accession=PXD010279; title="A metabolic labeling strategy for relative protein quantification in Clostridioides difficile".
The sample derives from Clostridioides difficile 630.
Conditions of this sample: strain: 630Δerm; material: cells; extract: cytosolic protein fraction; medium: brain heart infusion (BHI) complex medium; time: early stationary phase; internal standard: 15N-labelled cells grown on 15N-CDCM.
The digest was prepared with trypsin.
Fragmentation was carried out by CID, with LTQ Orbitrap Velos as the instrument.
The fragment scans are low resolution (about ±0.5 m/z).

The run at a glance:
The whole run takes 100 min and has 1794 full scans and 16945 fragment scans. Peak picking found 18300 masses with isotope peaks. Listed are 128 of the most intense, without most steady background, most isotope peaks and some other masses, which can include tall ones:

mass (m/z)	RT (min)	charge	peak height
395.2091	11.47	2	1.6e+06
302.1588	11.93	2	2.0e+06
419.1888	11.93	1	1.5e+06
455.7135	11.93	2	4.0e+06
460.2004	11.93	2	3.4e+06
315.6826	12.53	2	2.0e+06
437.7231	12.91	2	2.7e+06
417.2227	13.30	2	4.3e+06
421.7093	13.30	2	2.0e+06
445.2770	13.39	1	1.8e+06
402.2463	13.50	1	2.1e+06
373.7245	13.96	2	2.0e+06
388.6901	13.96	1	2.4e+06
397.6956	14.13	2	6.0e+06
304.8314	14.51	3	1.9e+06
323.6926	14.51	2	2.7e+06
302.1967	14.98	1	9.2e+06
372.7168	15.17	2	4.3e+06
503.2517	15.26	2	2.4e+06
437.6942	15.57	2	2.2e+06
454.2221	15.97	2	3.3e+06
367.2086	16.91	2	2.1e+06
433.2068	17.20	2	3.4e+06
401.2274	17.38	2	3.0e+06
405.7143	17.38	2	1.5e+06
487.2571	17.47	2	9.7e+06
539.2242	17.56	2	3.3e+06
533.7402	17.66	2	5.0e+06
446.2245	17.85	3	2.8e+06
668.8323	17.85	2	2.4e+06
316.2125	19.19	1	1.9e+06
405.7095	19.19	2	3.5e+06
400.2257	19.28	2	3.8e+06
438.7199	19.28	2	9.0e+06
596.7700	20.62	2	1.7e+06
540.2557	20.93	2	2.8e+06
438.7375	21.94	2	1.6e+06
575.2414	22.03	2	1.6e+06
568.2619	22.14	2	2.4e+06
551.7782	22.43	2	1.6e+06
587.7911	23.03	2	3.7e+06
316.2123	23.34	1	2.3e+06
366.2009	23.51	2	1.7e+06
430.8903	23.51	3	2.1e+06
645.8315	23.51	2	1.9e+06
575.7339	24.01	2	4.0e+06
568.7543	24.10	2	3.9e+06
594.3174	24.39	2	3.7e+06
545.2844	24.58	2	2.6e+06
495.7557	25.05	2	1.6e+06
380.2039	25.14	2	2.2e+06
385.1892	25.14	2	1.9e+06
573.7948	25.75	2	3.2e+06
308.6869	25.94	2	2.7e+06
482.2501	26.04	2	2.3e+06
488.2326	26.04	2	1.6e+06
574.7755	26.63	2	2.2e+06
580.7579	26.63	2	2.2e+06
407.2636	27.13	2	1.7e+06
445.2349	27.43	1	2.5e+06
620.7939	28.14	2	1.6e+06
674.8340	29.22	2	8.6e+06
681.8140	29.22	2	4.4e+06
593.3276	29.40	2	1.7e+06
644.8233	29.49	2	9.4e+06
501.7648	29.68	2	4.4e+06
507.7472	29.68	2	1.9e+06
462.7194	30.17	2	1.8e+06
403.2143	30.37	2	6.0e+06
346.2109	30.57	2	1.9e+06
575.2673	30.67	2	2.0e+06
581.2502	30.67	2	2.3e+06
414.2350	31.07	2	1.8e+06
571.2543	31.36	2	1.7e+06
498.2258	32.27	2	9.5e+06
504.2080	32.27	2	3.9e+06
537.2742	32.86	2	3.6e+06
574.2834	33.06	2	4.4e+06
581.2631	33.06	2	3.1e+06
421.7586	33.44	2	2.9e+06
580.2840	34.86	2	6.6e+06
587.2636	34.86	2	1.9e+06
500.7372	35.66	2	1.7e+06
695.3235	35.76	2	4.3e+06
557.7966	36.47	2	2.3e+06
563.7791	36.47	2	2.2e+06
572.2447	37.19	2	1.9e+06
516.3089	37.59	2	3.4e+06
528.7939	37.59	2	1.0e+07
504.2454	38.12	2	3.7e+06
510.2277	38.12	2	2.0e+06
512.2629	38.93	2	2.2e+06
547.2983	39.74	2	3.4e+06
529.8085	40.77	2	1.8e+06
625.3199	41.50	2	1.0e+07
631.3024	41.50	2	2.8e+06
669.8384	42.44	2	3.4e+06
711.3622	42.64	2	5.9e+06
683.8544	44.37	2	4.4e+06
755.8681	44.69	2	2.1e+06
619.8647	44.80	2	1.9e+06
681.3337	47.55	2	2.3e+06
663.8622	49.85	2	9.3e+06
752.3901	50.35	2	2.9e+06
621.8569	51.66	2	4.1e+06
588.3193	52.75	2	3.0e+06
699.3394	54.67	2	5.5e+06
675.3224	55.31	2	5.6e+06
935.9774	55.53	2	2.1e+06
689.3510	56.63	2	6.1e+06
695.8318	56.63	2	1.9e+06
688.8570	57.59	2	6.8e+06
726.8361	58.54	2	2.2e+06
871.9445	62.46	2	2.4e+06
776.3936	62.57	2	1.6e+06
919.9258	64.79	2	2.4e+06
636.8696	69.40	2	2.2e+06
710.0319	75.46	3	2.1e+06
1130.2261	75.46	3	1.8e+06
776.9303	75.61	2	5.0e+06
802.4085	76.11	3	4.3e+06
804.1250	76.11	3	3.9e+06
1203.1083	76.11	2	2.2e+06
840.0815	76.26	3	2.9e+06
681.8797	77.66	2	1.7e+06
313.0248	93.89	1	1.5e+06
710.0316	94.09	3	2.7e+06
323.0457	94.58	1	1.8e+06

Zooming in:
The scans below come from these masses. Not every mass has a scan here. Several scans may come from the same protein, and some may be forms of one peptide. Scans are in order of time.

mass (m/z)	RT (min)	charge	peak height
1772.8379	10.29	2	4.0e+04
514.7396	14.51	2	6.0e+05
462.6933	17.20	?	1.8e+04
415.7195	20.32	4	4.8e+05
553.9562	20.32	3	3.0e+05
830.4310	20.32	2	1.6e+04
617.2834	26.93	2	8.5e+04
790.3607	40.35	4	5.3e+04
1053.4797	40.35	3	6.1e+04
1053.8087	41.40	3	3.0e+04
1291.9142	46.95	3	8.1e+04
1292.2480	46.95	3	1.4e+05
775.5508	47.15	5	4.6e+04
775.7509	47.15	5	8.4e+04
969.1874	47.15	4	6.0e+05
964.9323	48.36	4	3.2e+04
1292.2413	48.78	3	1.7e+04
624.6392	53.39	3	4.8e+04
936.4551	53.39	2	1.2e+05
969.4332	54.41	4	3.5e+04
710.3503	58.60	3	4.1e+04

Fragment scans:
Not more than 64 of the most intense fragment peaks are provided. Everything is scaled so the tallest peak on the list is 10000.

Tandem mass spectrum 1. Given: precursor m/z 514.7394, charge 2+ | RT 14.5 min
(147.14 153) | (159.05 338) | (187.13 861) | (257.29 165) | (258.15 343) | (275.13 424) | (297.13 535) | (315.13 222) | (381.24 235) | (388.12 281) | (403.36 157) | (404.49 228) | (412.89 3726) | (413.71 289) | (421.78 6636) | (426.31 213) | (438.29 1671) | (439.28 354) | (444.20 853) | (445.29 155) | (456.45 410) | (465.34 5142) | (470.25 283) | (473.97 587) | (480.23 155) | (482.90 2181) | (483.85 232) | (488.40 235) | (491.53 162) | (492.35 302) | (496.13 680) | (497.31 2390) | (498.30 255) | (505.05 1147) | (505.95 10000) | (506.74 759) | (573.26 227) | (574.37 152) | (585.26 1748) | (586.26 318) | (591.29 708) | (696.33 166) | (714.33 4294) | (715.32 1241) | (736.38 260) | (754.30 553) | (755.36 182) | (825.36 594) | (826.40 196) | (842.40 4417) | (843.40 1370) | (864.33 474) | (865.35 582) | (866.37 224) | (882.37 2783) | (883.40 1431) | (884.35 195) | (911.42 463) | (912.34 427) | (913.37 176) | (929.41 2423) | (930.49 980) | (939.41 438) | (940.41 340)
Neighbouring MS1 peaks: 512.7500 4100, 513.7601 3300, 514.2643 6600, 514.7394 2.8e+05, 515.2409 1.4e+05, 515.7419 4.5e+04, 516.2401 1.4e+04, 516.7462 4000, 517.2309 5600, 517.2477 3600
Peptide matches:
#1 VSQEM(ox)YQK | 99%
From: Chaperone protein DnaK (dnaK, Q182E8)
Fragment ions: 147.14 y1, 159.05 a2, 187.13 b2, 258.15 y2-NH3, 275.13 y2, 297.13 b3-H2O, 315.13 b3, 412.89 y6-H2O(2+), 421.78 y6(2+), 426.31 b4-H2O, 438.29 y3, 439.28 y3 13C, 444.20 b4, 445.29 b4 13C, 465.34 y7(2+), 505.95 prec-H2O(2+), 573.26 b5-H2O, 585.26 y4, 586.26 y4 13C, 591.29 b5, 696.33 y5-H2O, 714.33 y5, 715.32 y5 13C, 736.38 b6-H2O, 754.30 b6, 755.36 b6 13C, 825.36 y6-NH3, 826.40 y6-NH3 13C, 842.40 y6, 843.40 y6 13C, 864.33 b7-H2O, 865.35 b7-NH3, 866.37 b7-NH3 13C, 882.37 b7, 883.40 b7 13C, 911.42 y7-H2O, 929.41 y7, 930.49 y7 13C

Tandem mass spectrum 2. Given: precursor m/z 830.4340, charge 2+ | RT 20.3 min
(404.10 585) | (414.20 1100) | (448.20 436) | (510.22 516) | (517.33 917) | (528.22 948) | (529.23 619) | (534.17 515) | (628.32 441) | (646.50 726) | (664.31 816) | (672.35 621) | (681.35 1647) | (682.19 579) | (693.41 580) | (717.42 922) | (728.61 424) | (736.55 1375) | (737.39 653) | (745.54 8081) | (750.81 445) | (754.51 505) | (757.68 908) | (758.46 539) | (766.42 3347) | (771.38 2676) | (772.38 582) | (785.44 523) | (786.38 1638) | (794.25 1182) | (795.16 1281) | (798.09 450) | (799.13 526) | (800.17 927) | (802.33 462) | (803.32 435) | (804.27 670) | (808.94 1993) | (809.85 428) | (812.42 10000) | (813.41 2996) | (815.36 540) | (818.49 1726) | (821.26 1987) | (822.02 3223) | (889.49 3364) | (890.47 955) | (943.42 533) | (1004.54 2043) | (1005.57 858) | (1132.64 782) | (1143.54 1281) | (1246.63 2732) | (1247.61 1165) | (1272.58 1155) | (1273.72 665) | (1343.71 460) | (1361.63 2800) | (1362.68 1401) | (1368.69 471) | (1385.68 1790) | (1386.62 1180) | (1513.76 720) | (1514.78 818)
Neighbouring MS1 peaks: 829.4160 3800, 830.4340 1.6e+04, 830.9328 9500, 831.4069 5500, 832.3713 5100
Peptide matches:
#1 AVKDNQDATAEELKK | 99%
From: Chaperone protein DnaK (dnaK, Q182E8)
Fragment ions: 414.20 b4, 510.22 b5-H2O, 517.33 y4, 528.22 b5, 646.50 y5, 672.35 y12-H2O(2+), 681.35 y12(2+), 717.42 y6, 736.55 y13-H2O(2+), 745.54 y13(2+), 757.68 b14(2+), 771.38 b7, 772.38 b7 13C, 795.16 y14(2+), 818.49 y7, 821.26 prec-H2O(2+), 889.49 y8, 890.47 y8 13C, 943.42 b9, 1004.54 y9, 1005.57 y9 13C, 1132.64 y10, 1143.54 b11, 1246.63 y11, 1247.61 y11 13C, 1272.58 b12, 1273.72 b12 13C, 1343.71 y12-H2O, 1361.63 y12, 1362.68 y12 13C, 1368.69 b13-NH3, 1385.68 b13, 1386.62 b13 13C, 1513.76 b14, 1514.78 b14 13C

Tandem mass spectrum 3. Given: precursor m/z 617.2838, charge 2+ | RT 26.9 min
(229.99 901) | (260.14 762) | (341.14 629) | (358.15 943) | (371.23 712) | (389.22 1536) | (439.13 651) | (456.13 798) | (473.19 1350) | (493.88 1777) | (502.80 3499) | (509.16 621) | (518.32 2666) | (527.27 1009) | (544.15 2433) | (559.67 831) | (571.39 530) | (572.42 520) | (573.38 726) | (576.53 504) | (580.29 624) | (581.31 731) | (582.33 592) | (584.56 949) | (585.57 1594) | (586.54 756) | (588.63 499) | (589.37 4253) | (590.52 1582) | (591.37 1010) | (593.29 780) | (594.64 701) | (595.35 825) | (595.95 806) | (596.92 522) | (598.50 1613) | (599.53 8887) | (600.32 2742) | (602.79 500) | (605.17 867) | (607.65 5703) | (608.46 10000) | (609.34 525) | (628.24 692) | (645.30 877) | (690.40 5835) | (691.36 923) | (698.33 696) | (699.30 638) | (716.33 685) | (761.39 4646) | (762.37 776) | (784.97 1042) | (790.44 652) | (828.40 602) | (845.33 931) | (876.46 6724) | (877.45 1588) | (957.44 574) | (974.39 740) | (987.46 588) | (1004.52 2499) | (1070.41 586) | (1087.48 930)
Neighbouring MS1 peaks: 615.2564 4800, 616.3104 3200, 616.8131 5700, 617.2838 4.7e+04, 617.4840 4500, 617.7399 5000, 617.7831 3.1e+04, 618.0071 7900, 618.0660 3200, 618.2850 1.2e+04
Peptide matches:
#1 DNQDATAEELK | 99%
From: Chaperone protein DnaK (dnaK, Q182E8)
Fragment ions: 229.99 b2, 260.14 y2, 341.14 b3-NH3, 358.15 b3, 371.23 y3-H2O, 389.22 y3, 456.13 b4-NH3, 473.19 b4, 493.88 y9-H2O(2+), 502.80 y9(2+), 518.32 y4, 527.27 b5-NH3, 544.15 b5, 571.39 y5-H2O, 589.37 y5, 590.52 y5 13C, 608.46 prec-H2O(2+), 628.24 b6-NH3, 645.30 b6, 690.40 y6, 691.36 y6 13C, 698.33 b7-H2O, 716.33 b7, 761.39 y7, 762.37 y7 13C, 828.40 b8-NH3, 845.33 b8, 876.46 y8, 877.45 y8 13C, 957.44 b9-NH3, 974.39 b9, 987.46 y9-NH3, 1004.52 y9, 1070.41 b10-NH3, 1087.48 b10

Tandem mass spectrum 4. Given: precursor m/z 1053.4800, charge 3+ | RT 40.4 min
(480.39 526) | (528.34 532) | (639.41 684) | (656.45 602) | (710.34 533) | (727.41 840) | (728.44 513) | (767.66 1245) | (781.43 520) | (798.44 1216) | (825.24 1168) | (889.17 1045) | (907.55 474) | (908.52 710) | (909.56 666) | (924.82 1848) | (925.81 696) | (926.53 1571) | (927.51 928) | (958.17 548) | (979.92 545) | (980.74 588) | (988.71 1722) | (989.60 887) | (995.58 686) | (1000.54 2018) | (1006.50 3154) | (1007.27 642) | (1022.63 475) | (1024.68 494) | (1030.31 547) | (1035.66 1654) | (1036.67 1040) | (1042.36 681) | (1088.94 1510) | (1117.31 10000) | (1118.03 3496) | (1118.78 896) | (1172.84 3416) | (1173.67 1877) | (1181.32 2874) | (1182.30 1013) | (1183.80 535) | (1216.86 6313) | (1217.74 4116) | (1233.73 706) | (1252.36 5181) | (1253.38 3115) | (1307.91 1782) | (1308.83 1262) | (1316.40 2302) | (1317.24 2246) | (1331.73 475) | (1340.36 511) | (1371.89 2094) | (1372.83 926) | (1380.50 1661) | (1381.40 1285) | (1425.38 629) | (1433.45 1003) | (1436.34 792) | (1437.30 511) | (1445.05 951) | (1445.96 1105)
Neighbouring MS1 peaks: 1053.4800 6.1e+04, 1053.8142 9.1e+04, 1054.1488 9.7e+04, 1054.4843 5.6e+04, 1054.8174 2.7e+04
Peptide matches:
#1 AAQEQQAAQGAEQAQDNGPKDDNVVDADFK | 99%
From: Chaperone protein DnaK (dnaK, Q182E8)
Fragment ions: 480.39 y4, 528.34 b5, 639.41 b6-NH3, 656.45 b6, 727.41 b7, 728.44 b7 13C, 767.66 y14(2+), 781.43 b8-NH3, 798.44 b8, 825.24 y15(2+), 889.17 y16(2+), 907.55 y8, 908.52 b9-H2O, 924.82 y17(2+), 926.53 b9, 927.51 b9 13C, 988.71 y18(2+), 1006.50 y28(3+), 1022.63 y9, 1088.94 y20(2+), 1117.31 y21(2+), 1181.32 y22(2+), 1216.86 y23(2+), 1252.36 y24(2+), 1316.40 y25(2+), 1340.36 b26(2+), 1380.50 y26(2+), 1433.45 b28(2+), 1445.05 y27(2+)

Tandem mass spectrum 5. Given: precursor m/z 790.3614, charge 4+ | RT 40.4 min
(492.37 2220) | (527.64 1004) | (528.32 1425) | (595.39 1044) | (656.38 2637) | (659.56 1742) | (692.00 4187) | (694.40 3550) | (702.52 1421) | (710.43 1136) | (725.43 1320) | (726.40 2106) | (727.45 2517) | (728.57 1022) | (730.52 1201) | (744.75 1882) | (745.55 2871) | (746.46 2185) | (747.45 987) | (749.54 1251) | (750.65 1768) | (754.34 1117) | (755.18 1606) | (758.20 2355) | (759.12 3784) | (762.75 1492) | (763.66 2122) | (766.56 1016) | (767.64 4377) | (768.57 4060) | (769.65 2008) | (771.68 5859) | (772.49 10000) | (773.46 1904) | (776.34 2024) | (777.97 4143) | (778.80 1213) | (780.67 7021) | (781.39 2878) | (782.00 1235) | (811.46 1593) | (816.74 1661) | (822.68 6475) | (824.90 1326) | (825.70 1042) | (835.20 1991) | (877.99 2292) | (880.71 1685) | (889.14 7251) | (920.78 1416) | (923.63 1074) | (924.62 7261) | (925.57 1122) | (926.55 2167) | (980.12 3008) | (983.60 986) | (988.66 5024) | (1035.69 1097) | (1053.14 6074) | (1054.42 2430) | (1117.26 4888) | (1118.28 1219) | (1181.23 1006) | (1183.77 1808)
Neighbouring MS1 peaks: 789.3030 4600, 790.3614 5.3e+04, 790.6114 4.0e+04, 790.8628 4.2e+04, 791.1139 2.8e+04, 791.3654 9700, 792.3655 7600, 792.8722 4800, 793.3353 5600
The same neutral mass as scan 4, in a different charge state and at about the same time. Recurring here: that scan's b9, y14(2+), y15(2+), y16(2+), y17(2+), y18(2+), y21(2+) and y22(2+).
Peptide matches:
#1 AAQEQQAAQGAEQAQDNGPKDDNVVDADFK | 99%
From: Chaperone protein DnaK (dnaK, Q182E8)
Fragment ions: 528.32 b5, 595.39 y5, 656.38 b6, 694.40 y6, 710.43 b7-NH3 or y13(2+), 727.45 b7, 728.57 b7 13C, 767.64 y14(2+), 781.39 b8-NH3, 824.90 y15(2+), 889.14 y16(2+), 924.62 y17(2+), 926.55 b9, 983.60 b10, 988.66 y18(2+), 1053.14 y19(2+), 1054.42 b11, 1117.26 y21(2+), 1181.23 y22(2+), 1183.77 b23(2+) or b12

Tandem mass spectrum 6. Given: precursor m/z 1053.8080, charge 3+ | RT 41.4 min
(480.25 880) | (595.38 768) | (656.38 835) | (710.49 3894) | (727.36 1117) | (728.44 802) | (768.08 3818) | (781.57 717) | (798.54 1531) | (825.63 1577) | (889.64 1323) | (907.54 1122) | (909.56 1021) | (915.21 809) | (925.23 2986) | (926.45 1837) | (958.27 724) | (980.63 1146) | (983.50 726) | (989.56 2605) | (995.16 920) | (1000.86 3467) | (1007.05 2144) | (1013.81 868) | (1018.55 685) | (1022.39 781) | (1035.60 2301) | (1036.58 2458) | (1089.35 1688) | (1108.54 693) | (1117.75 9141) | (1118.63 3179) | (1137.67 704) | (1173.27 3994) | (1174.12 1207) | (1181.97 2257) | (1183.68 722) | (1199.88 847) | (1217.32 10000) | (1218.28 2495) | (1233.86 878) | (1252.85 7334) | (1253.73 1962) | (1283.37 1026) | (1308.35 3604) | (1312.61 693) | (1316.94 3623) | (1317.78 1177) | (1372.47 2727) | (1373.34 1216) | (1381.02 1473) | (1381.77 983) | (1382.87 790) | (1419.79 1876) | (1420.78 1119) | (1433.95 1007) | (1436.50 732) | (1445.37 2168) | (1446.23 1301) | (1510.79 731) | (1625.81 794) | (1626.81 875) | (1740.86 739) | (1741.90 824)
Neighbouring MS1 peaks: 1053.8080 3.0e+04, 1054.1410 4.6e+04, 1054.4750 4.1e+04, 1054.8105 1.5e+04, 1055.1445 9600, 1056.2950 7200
Against scan 4, this peptide measures about 0.98 Da heavier. Recurring here: that scan's y15(2+), y16(2+), y17(2+), y20(2+), y21(2+), y23(2+), y24(2+) and y27(2+).
Peptide matches:
#1 AAQEQQAAQGAEQAQDN(deam)GPKDDNVVDADFK | 98%
From: Chaperone protein DnaK (dnaK, Q182E8)
Fragment ions: 480.25 y4, 595.38 y5, 656.38 b6, 710.49 y13(2+) or b7-NH3, 727.36 b7, 768.08 y14(2+), 781.57 b8-NH3, 798.54 b8, 825.63 y15(2+), 889.64 y16(2+), 907.54 y8, 909.56 b9-NH3, 925.23 y17(2+), 983.50 b10, 1022.39 y9, 1036.58 b11-H2O, 1089.35 y20(2+), 1108.54 y21-H2O(2+), 1117.75 y21(2+), 1137.67 y10, 1181.97 y22(2+), 1183.68 b12, 1217.32 y23(2+), 1233.86 b24(2+), 1252.85 y24(2+), 1283.37 b25(2+), 1316.94 y25(2+), 1381.02 y26(2+), 1419.79 y13, 1420.78 y13 13C, 1433.95 b28(2+), 1436.50 y27-H2O(2+), 1445.37 y27(2+), 1510.79 b15, 1625.81 b16, 1626.81 b16 13C, 1740.86 b17, 1741.90 b17 13C

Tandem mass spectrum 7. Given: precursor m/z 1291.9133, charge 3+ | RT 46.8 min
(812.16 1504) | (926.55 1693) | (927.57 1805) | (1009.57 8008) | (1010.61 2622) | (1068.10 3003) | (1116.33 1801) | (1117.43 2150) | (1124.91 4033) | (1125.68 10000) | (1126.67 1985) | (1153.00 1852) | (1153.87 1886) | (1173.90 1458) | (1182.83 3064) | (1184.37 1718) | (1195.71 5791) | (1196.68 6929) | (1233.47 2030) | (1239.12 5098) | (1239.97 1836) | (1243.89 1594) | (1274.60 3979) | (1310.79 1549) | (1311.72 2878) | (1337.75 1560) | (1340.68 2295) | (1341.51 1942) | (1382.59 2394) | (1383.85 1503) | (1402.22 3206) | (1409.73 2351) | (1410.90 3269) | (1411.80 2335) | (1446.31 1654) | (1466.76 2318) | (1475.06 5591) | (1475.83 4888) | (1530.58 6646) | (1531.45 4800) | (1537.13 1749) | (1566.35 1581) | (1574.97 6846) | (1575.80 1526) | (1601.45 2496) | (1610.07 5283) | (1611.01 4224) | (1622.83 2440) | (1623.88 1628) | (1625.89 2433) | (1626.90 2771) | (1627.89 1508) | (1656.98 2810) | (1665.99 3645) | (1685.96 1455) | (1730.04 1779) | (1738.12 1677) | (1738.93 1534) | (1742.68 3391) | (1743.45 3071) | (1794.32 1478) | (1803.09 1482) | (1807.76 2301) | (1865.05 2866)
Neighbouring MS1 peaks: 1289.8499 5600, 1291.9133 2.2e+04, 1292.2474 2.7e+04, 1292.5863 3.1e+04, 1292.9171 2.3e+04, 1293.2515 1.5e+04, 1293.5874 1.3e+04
Relative to scan 4, this peptide measures about 715.30 Da heavier. Recurring here: scan 4's b9. Shifted by that mass, divided by the ion's charge: scan 4's y4 to 1195.71 (y10 here), y8 to 1622.83 (y14 here), y15(2+) to 1182.83 (y21(2+) here), y20(2+) to 1446.31 (y26(2+) here), y21(2+) to 1475.06 (y27(2+) here).
Peptide matches:
#1 AAQEQQAAQGAEQAQDNGPKDDNVVDADFKEVDEDK | 90%
From: Chaperone protein DnaK (dnaK, Q182E8)
Fragment ions: 812.16 y14(2+), 926.55 b9, 1009.57 y8, 1010.61 y8 13C, 1068.10 y19(2+), 1116.33 y20-H2O(2+) or y31(3+), 1124.91 y20(2+) or y9, 1182.83 y21(2+), 1195.71 y10, 1233.47 b24(2+), 1310.79 y11, 1311.72 b13, 1382.59 b14, 1409.73 y12, 1410.90 y25(2+), 1446.31 y26(2+), 1475.06 y27(2+), 1610.07 y30(2+), 1622.83 y14, 1623.88 y14 13C, 1625.89 b16, 1738.12 y32(2+) or y15, 1742.68 b33(2+)

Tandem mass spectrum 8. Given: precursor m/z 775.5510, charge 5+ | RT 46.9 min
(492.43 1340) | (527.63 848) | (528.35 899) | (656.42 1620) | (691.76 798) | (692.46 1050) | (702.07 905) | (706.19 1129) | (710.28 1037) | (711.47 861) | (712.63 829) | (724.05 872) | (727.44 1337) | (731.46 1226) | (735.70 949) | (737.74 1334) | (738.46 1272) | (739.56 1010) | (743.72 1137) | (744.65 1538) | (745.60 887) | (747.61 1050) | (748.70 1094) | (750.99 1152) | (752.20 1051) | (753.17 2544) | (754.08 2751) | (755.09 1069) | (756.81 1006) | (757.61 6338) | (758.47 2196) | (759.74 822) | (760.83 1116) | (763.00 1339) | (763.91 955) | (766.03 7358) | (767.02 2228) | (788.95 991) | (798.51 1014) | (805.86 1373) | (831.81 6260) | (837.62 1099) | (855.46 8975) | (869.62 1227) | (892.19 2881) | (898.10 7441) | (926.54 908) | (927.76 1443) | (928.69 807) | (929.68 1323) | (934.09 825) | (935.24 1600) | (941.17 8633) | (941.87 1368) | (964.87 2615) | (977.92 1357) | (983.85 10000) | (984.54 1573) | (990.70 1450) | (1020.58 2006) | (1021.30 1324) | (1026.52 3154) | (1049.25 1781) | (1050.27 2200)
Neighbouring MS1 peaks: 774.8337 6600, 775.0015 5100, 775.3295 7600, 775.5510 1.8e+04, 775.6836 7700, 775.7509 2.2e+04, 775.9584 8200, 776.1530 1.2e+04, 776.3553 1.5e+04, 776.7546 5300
Compared with scan 4, this peptide measures about 715.30 Da heavier. Shared peaks include that scan's b5, b7, b8 and b9.
Peptide matches:
#1 AAQEQQAAQGAEQAQDNGPKDDNVVDADFKEVDEDK | 90%
From: Chaperone protein DnaK (dnaK, Q182E8)
Fragment ions: 528.35 b5, 691.76 b14(2+), 727.44 b7, 798.51 b8, 831.81 y22(3+), 855.46 y23(3+), 898.10 y24(3+), 926.54 b9, 941.17 y25(3+), 983.85 y27(3+), 1026.52 y28(3+) or a11

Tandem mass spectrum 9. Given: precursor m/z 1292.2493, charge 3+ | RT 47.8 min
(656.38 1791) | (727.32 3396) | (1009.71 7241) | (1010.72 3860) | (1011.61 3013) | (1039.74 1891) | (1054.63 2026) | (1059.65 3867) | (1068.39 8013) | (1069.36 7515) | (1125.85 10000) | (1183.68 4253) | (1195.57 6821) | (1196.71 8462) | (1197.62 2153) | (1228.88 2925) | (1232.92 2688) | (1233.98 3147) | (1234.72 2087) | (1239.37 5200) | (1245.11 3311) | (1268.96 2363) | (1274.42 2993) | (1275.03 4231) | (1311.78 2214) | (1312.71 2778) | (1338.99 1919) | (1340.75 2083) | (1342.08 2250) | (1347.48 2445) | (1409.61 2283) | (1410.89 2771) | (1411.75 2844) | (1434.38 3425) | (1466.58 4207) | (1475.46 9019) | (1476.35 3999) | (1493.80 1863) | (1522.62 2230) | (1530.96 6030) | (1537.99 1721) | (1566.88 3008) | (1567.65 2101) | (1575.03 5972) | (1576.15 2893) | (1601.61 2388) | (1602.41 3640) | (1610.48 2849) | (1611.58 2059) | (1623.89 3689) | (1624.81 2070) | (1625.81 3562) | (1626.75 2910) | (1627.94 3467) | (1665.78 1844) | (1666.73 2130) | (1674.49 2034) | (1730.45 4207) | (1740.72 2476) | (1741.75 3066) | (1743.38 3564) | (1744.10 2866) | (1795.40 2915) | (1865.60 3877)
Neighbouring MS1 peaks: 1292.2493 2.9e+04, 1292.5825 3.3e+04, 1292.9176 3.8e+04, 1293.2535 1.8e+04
Against scan 7, the neutral mass is about 1.01 Da heavier. Shared peaks include that scan's b13, b16, y8, y10, y12, y19(2+), y27(2+) and y30(2+).
Peptide matches:
#1 AAQEQQAAQGAEQAQDN(deam)GPKDDNVVDADFKEVDEDK | 65%
#2 AAQEQQAAQGAEQAQDNGPKDDN(deam)VVDADFKEVDEDK | 20%
The fragments leave the site open.
From: Chaperone protein DnaK (dnaK, Q182E8)
Fragment ions, taking the likeliest candidate: 656.38 b6, 727.32 b7, 1009.71 y8, 1010.72 y8 13C, 1039.74 y18(2+), 1054.63 b11, 1068.39 y19(2+), 1125.85 y20(2+), 1195.57 y10, 1233.98 b24(2+), 1245.11 y34(3+), 1268.96 y35(3+), 1311.78 b13, 1340.75 b26(2+), 1409.61 y12, 1475.46 y27(2+), 1493.80 b15-NH3, 1575.03 y29(2+), 1610.48 y30(2+), 1625.81 b16, 1626.75 b16 13C, 1674.49 y31(2+), 1740.72 b17, 1741.75 b17 13C

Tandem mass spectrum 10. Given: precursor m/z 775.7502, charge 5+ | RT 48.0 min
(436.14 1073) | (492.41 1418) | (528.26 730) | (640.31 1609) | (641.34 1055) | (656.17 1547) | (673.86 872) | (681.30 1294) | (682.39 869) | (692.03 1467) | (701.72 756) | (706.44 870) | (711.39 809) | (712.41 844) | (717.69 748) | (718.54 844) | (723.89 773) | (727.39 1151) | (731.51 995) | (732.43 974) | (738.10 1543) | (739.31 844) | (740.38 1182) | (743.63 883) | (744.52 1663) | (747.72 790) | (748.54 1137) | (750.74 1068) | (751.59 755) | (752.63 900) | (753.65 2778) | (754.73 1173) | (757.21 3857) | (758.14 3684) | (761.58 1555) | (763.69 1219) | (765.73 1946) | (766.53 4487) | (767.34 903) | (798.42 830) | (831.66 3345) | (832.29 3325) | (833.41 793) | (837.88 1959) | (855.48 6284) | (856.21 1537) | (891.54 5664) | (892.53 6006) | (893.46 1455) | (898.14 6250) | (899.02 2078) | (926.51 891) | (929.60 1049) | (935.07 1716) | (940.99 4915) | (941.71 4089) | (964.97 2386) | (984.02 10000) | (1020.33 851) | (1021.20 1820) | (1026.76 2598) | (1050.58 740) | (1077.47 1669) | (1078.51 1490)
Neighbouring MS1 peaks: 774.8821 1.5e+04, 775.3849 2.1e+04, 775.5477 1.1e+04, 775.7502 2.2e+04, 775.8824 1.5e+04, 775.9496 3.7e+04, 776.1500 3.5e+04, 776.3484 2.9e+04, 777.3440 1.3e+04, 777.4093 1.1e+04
Peptide matches:
#1 AAQEQQAAQGAEQAQDNGPKDDNVVDADFKEVDEDK as its M+1 isotope | 25%
#2 AAQEQQAAQGAEQAQDN(deam)GPKDDNVVDADFKEVDEDK | 20%
#3 AAQEQQAAQGAEQAQDNGPKDDN(deam)VVDADFKEVDEDK | 10%
From: Chaperone protein DnaK (dnaK, Q182E8), if the peptide is right
Fragment ions, taking the likeliest candidate: 528.26 b5, 727.39 b7, 798.42 b8, 831.66 y22(3+), 855.48 y23(3+), 926.51 b9, 940.99 y25(3+)

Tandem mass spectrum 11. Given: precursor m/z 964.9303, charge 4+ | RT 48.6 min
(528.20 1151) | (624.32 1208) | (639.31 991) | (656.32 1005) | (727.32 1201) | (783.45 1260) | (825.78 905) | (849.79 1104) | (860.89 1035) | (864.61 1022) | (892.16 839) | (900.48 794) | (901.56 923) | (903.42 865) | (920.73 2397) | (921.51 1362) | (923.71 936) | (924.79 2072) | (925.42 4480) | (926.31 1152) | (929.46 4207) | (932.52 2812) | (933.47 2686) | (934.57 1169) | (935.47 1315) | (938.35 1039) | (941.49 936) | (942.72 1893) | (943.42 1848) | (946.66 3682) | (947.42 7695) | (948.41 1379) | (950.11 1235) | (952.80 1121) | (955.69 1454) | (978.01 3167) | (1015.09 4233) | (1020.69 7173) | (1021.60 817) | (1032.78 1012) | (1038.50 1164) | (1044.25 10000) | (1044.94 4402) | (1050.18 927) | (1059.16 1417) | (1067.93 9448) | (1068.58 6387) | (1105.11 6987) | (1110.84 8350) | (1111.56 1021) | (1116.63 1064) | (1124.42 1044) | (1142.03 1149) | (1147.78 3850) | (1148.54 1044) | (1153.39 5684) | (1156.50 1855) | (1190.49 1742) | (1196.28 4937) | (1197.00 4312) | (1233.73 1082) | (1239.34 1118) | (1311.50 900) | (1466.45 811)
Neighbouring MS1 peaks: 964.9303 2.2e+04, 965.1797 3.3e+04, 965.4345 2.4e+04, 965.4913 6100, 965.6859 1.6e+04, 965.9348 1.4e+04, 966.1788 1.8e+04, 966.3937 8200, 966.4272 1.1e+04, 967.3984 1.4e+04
Peptide matches:
#1 AAQEQQAAQGAEQAQDNGPKDDN(-nh3)VVDADFKEVDEDK | 35%
#2 AAQEQQAAQGAEQAQDN(-nh3)GPKDDNVVDADFKEVDEDK | 20%
The fragments leave the site open.
From: Chaperone protein DnaK (dnaK, Q182E8), if the peptide is right
Fragment ions, taking the likeliest candidate: 528.20 b5, 639.31 b6-NH3, 656.32 b6, 727.32 b7, 860.89 y15(2+), 947.42 b19(2+), 978.01 y27(3+), 1020.69 y28(3+), 1044.25 y29(3+), 1067.93 y30(3+), 1110.84 y31(3+), 1116.63 y20(2+), 1124.42 y9, 1153.39 y32(3+), 1156.50 b33(3+), 1196.28 y33(3+), 1311.50 b13, 1466.45 y27(2+)

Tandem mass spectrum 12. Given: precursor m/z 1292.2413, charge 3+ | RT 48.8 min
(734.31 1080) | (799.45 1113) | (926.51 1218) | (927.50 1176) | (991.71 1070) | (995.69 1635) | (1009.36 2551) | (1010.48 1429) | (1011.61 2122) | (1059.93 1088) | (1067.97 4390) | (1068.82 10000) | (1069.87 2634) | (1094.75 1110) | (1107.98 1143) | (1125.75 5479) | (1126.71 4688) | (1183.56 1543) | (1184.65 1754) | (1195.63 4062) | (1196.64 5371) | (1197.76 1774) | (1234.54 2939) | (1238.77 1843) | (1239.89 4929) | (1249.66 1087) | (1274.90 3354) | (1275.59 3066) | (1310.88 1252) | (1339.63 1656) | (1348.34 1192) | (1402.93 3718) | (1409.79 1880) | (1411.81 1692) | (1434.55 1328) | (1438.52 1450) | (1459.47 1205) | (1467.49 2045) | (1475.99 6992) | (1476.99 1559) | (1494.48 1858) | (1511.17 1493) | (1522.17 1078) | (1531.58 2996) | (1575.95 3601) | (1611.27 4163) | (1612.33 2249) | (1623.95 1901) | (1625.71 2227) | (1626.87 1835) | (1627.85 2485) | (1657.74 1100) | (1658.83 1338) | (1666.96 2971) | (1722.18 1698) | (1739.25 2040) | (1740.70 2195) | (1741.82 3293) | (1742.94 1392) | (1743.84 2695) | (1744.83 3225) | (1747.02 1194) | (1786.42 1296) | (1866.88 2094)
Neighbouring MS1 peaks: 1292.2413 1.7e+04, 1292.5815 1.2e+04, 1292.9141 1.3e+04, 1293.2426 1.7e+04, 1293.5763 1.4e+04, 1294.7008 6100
Relative to scan 7, this peptide measures about 0.98 Da heavier. Recurring here: that scan's b9, b16, y8, y10, y12 and y19(2+).
Peptide matches:
#1 AAQEQQAAQGAEQAQDN(deam)GPKDDNVVDADFKEVDEDK | 80%
#2 AAQEQQAAQGAEQAQDNGPKDDN(deam)VVDADFKEVDEDK | 5%
The fragments leave the site open.
From: Chaperone protein DnaK (dnaK, Q182E8)
Fragment ions, taking the likeliest candidate: 734.31 y6, 926.51 b9, 1009.36 y8, 1010.48 y8 13C, 1067.97 y19(2+), 1125.75 y20(2+), 1183.56 b12, 1195.63 y10, 1409.79 y12, 1625.71 b16, 1626.87 b16 13C, 1740.70 b17, 1866.88 y34(2+)

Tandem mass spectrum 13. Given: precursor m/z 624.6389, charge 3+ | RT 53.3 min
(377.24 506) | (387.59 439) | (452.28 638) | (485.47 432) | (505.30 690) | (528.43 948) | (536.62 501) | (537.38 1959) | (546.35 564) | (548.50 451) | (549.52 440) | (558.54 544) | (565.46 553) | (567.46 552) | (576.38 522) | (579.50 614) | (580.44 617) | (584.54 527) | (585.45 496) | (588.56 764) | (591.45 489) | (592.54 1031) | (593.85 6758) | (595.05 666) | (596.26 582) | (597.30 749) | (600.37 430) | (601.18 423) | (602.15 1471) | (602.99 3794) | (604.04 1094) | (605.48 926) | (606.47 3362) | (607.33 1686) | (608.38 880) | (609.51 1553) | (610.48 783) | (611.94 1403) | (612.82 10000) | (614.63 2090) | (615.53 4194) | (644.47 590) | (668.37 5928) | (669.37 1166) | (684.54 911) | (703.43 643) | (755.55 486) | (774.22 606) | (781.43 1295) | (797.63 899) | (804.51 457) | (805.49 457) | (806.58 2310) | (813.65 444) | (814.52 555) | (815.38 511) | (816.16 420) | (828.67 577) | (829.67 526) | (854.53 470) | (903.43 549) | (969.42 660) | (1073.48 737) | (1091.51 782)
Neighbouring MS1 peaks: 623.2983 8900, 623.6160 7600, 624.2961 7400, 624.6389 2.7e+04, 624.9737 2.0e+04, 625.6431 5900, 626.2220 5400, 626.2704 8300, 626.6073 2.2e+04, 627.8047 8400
Peptide matches:
#1 IEAFNQAESTIYQTEK | 99%
From: Chaperone protein DnaK (dnaK, Q182E8)
Fragment ions: 377.24 y3, 485.47 y8(2+), 505.30 y4, 537.38 b10-H2O(2+), 593.85 b11-H2O(2+), 602.99 b11(2+), 668.37 y5, 669.37 y5 13C, 684.54 b12(2+), 703.43 b6, 781.43 y6, 806.58 y14-H2O(2+), 903.43 b8, 969.42 y8, 1091.51 b10

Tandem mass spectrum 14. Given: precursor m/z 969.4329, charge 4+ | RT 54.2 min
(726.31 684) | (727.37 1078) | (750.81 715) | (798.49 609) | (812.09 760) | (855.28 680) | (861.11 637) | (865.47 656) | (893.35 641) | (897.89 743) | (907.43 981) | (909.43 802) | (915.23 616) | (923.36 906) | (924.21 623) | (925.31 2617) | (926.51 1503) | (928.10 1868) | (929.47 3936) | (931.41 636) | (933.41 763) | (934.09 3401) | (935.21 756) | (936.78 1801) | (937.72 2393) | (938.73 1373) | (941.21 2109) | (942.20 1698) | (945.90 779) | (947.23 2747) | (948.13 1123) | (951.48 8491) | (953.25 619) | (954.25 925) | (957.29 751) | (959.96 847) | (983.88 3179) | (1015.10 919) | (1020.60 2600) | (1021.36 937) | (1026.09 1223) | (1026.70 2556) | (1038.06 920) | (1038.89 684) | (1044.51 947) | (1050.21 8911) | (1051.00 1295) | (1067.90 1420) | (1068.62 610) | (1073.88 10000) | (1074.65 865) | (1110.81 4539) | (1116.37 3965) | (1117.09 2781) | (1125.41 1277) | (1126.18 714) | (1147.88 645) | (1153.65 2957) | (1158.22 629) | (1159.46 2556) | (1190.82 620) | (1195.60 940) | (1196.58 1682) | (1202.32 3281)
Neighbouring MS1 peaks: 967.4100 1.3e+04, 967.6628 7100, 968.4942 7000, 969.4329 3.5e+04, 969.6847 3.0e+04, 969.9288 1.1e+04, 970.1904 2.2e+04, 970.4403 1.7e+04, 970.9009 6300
Relative to scan 8, the neutral mass is about 0.98 Da heavier. Shared peaks include that scan's b7, b8 and y27(3+).
Peptide matches:
#1 AAQEQQAAQGAEQAQDN(deam)GPKDDNVVDADFKEVDEDK | 75%
#2 AAQEQQAAQGAEQAQDNGPKDDN(deam)VVDADFKEVDEDK | 5%
The fragments leave the site open.
From: Chaperone protein DnaK (dnaK, Q182E8), if the peptide is right
Fragment ions, taking the likeliest candidate: 727.37 b7, 798.49 b8, 909.43 b9-NH3, 983.88 y27(3+), 1050.21 y29(3+), 1073.88 y30(3+), 1125.41 y20(2+), 1195.60 y10, 1202.32 y33(3+)

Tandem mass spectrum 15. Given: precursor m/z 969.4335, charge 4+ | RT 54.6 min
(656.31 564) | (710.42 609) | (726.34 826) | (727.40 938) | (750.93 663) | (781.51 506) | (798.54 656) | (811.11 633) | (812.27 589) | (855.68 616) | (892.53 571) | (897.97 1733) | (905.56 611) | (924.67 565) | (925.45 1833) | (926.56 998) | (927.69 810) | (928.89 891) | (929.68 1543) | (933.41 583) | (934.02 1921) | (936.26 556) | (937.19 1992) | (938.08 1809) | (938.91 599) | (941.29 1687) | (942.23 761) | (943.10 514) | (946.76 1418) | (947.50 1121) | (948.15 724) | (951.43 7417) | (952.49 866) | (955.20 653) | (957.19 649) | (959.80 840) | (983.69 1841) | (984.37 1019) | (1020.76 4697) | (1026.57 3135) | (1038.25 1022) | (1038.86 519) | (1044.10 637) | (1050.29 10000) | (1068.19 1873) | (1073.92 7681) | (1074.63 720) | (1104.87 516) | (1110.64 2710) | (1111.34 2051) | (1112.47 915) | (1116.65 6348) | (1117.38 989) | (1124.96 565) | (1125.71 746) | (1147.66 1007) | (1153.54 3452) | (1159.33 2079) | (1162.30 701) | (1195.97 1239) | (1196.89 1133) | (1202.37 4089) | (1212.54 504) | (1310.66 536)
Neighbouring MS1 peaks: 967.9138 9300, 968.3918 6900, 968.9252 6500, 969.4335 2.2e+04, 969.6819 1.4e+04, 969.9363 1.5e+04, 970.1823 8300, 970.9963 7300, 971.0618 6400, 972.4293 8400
Against scan 8, the neutral mass is about 0.99 Da heavier. Shared peaks include that scan's b7, b8 and y25(3+).
Peptide matches:
#1 AAQEQQAAQGAEQAQDN(deam)GPKDDNVVDADFKEVDEDK | 60%
#2 AAQEQQAAQGAEQAQDNGPKDDN(deam)VVDADFKEVDEDK | 25%
The fragments leave the site open.
From: Chaperone protein DnaK (dnaK, Q182E8)
Fragment ions, taking the likeliest candidate: 656.31 b6, 727.40 b7, 798.54 b8, 941.29 y25(3+), 948.15 b19(2+), 1026.57 y28(3+), 1050.29 y29(3+), 1068.19 y19(2+), 1073.92 y30(3+), 1116.65 y31(3+) or y20-H2O(2+), 1125.71 y20(2+), 1159.33 y32(3+), 1202.37 y33(3+), 1310.66 y11

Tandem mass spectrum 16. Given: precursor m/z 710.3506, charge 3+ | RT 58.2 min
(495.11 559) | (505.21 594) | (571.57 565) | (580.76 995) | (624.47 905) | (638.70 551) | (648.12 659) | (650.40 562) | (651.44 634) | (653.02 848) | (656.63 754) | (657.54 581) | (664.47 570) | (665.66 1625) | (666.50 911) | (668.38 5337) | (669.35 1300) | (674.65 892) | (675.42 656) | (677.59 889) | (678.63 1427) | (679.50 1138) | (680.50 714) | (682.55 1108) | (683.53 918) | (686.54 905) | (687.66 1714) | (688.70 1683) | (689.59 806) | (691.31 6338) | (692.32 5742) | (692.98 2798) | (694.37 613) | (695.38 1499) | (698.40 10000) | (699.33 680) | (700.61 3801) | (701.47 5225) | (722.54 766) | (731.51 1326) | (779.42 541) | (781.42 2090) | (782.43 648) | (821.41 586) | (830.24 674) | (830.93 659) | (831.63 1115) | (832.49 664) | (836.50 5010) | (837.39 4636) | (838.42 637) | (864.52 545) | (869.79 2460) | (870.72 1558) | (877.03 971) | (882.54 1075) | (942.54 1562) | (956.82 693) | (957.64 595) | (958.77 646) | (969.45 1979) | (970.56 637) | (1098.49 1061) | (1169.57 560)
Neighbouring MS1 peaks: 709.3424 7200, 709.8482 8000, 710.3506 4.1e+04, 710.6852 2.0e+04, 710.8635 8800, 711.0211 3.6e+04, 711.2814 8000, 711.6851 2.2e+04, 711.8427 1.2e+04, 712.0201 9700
Relative to scan 13, this peptide measures about 257.14 Da heavier. Recurring here: that scan's y4, y5, y6 and y8. Moved by the same mass, divided by the ion's charge: scan 13's b11(2+) to 731.51 (b13(2+) here).
Peptide matches:
#1 EKIEAFNQAESTIYQTEK | 99%
From: Chaperone protein DnaK (dnaK, Q182E8)
Fragment ions: 505.21 y4, 580.76 b10(2+), 624.47 b11(2+), 650.40 y5-H2O, 668.38 y5, 669.35 y5 13C, 701.47 b6-NH3, 731.51 b13(2+), 781.42 y6, 782.43 y6 13C, 864.52 y7-H2O, 877.03 b15(2+), 882.54 y7, 942.54 b8-H2O, 969.45 y8, 970.56 y8 13C, 1098.49 y9, 1169.57 y10

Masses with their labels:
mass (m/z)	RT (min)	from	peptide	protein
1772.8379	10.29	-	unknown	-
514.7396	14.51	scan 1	VSQEM(ox)YQK	dnaK
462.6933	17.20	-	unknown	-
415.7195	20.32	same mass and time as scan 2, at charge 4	AVKDNQDATAEELKK	dnaK
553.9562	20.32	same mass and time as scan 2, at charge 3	AVKDNQDATAEELKK	dnaK
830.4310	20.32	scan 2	AVKDNQDATAEELKK	dnaK
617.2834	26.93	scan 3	DNQDATAEELK	dnaK
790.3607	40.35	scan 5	AAQEQQAAQGAEQAQDNGPKDDNVVDADFK	dnaK
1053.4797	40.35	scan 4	AAQEQQAAQGAEQAQDNGPKDDNVVDADFK	dnaK
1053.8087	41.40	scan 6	AAQEQQAAQGAEQAQDN(deam)GPKDDNVVDADFK	dnaK
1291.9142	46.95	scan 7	AAQEQQAAQGAEQAQDNGPKDDNVVDADFKEVDEDK	dnaK
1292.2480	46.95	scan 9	AAQEQQAAQGAEQAQDN(deam)GPKDDNVVDADFKEVDEDK (site uncertain)	dnaK
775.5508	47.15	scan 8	AAQEQQAAQGAEQAQDNGPKDDNVVDADFKEVDEDK	dnaK
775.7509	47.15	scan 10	AAQEQQAAQGAEQAQDNGPKDDNVVDADFKEVDEDK as its M+1 isotope (only a guess)	dnaK, if the peptide is right
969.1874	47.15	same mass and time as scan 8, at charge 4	AAQEQQAAQGAEQAQDNGPKDDNVVDADFKEVDEDK	dnaK
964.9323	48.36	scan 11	AAQEQQAAQGAEQAQDNGPKDDN(-nh3)VVDADFKEVDEDK (only a guess)	dnaK, if the peptide is right
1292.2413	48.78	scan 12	AAQEQQAAQGAEQAQDN(deam)GPKDDNVVDADFKEVDEDK (site uncertain)	dnaK
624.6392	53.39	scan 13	IEAFNQAESTIYQTEK	dnaK
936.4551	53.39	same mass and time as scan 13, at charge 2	IEAFNQAESTIYQTEK	dnaK
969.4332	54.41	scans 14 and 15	AAQEQQAAQGAEQAQDN(deam)GPKDDNVVDADFKEVDEDK (uncertain)	dnaK, if the peptide is right
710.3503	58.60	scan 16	EKIEAFNQAESTIYQTEK	dnaK

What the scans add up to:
- Scans 1, 2, 3, 4, 5, 6, 7, 8, 9, 12, 13, 15 and 16: 7 peptides of Chaperone protein DnaK (dnaK, Q182E8). These scans cover residues 503-520, 546-560 and 572-615 of its 615 residues. Scans 10, 11 and 14 may belong here too.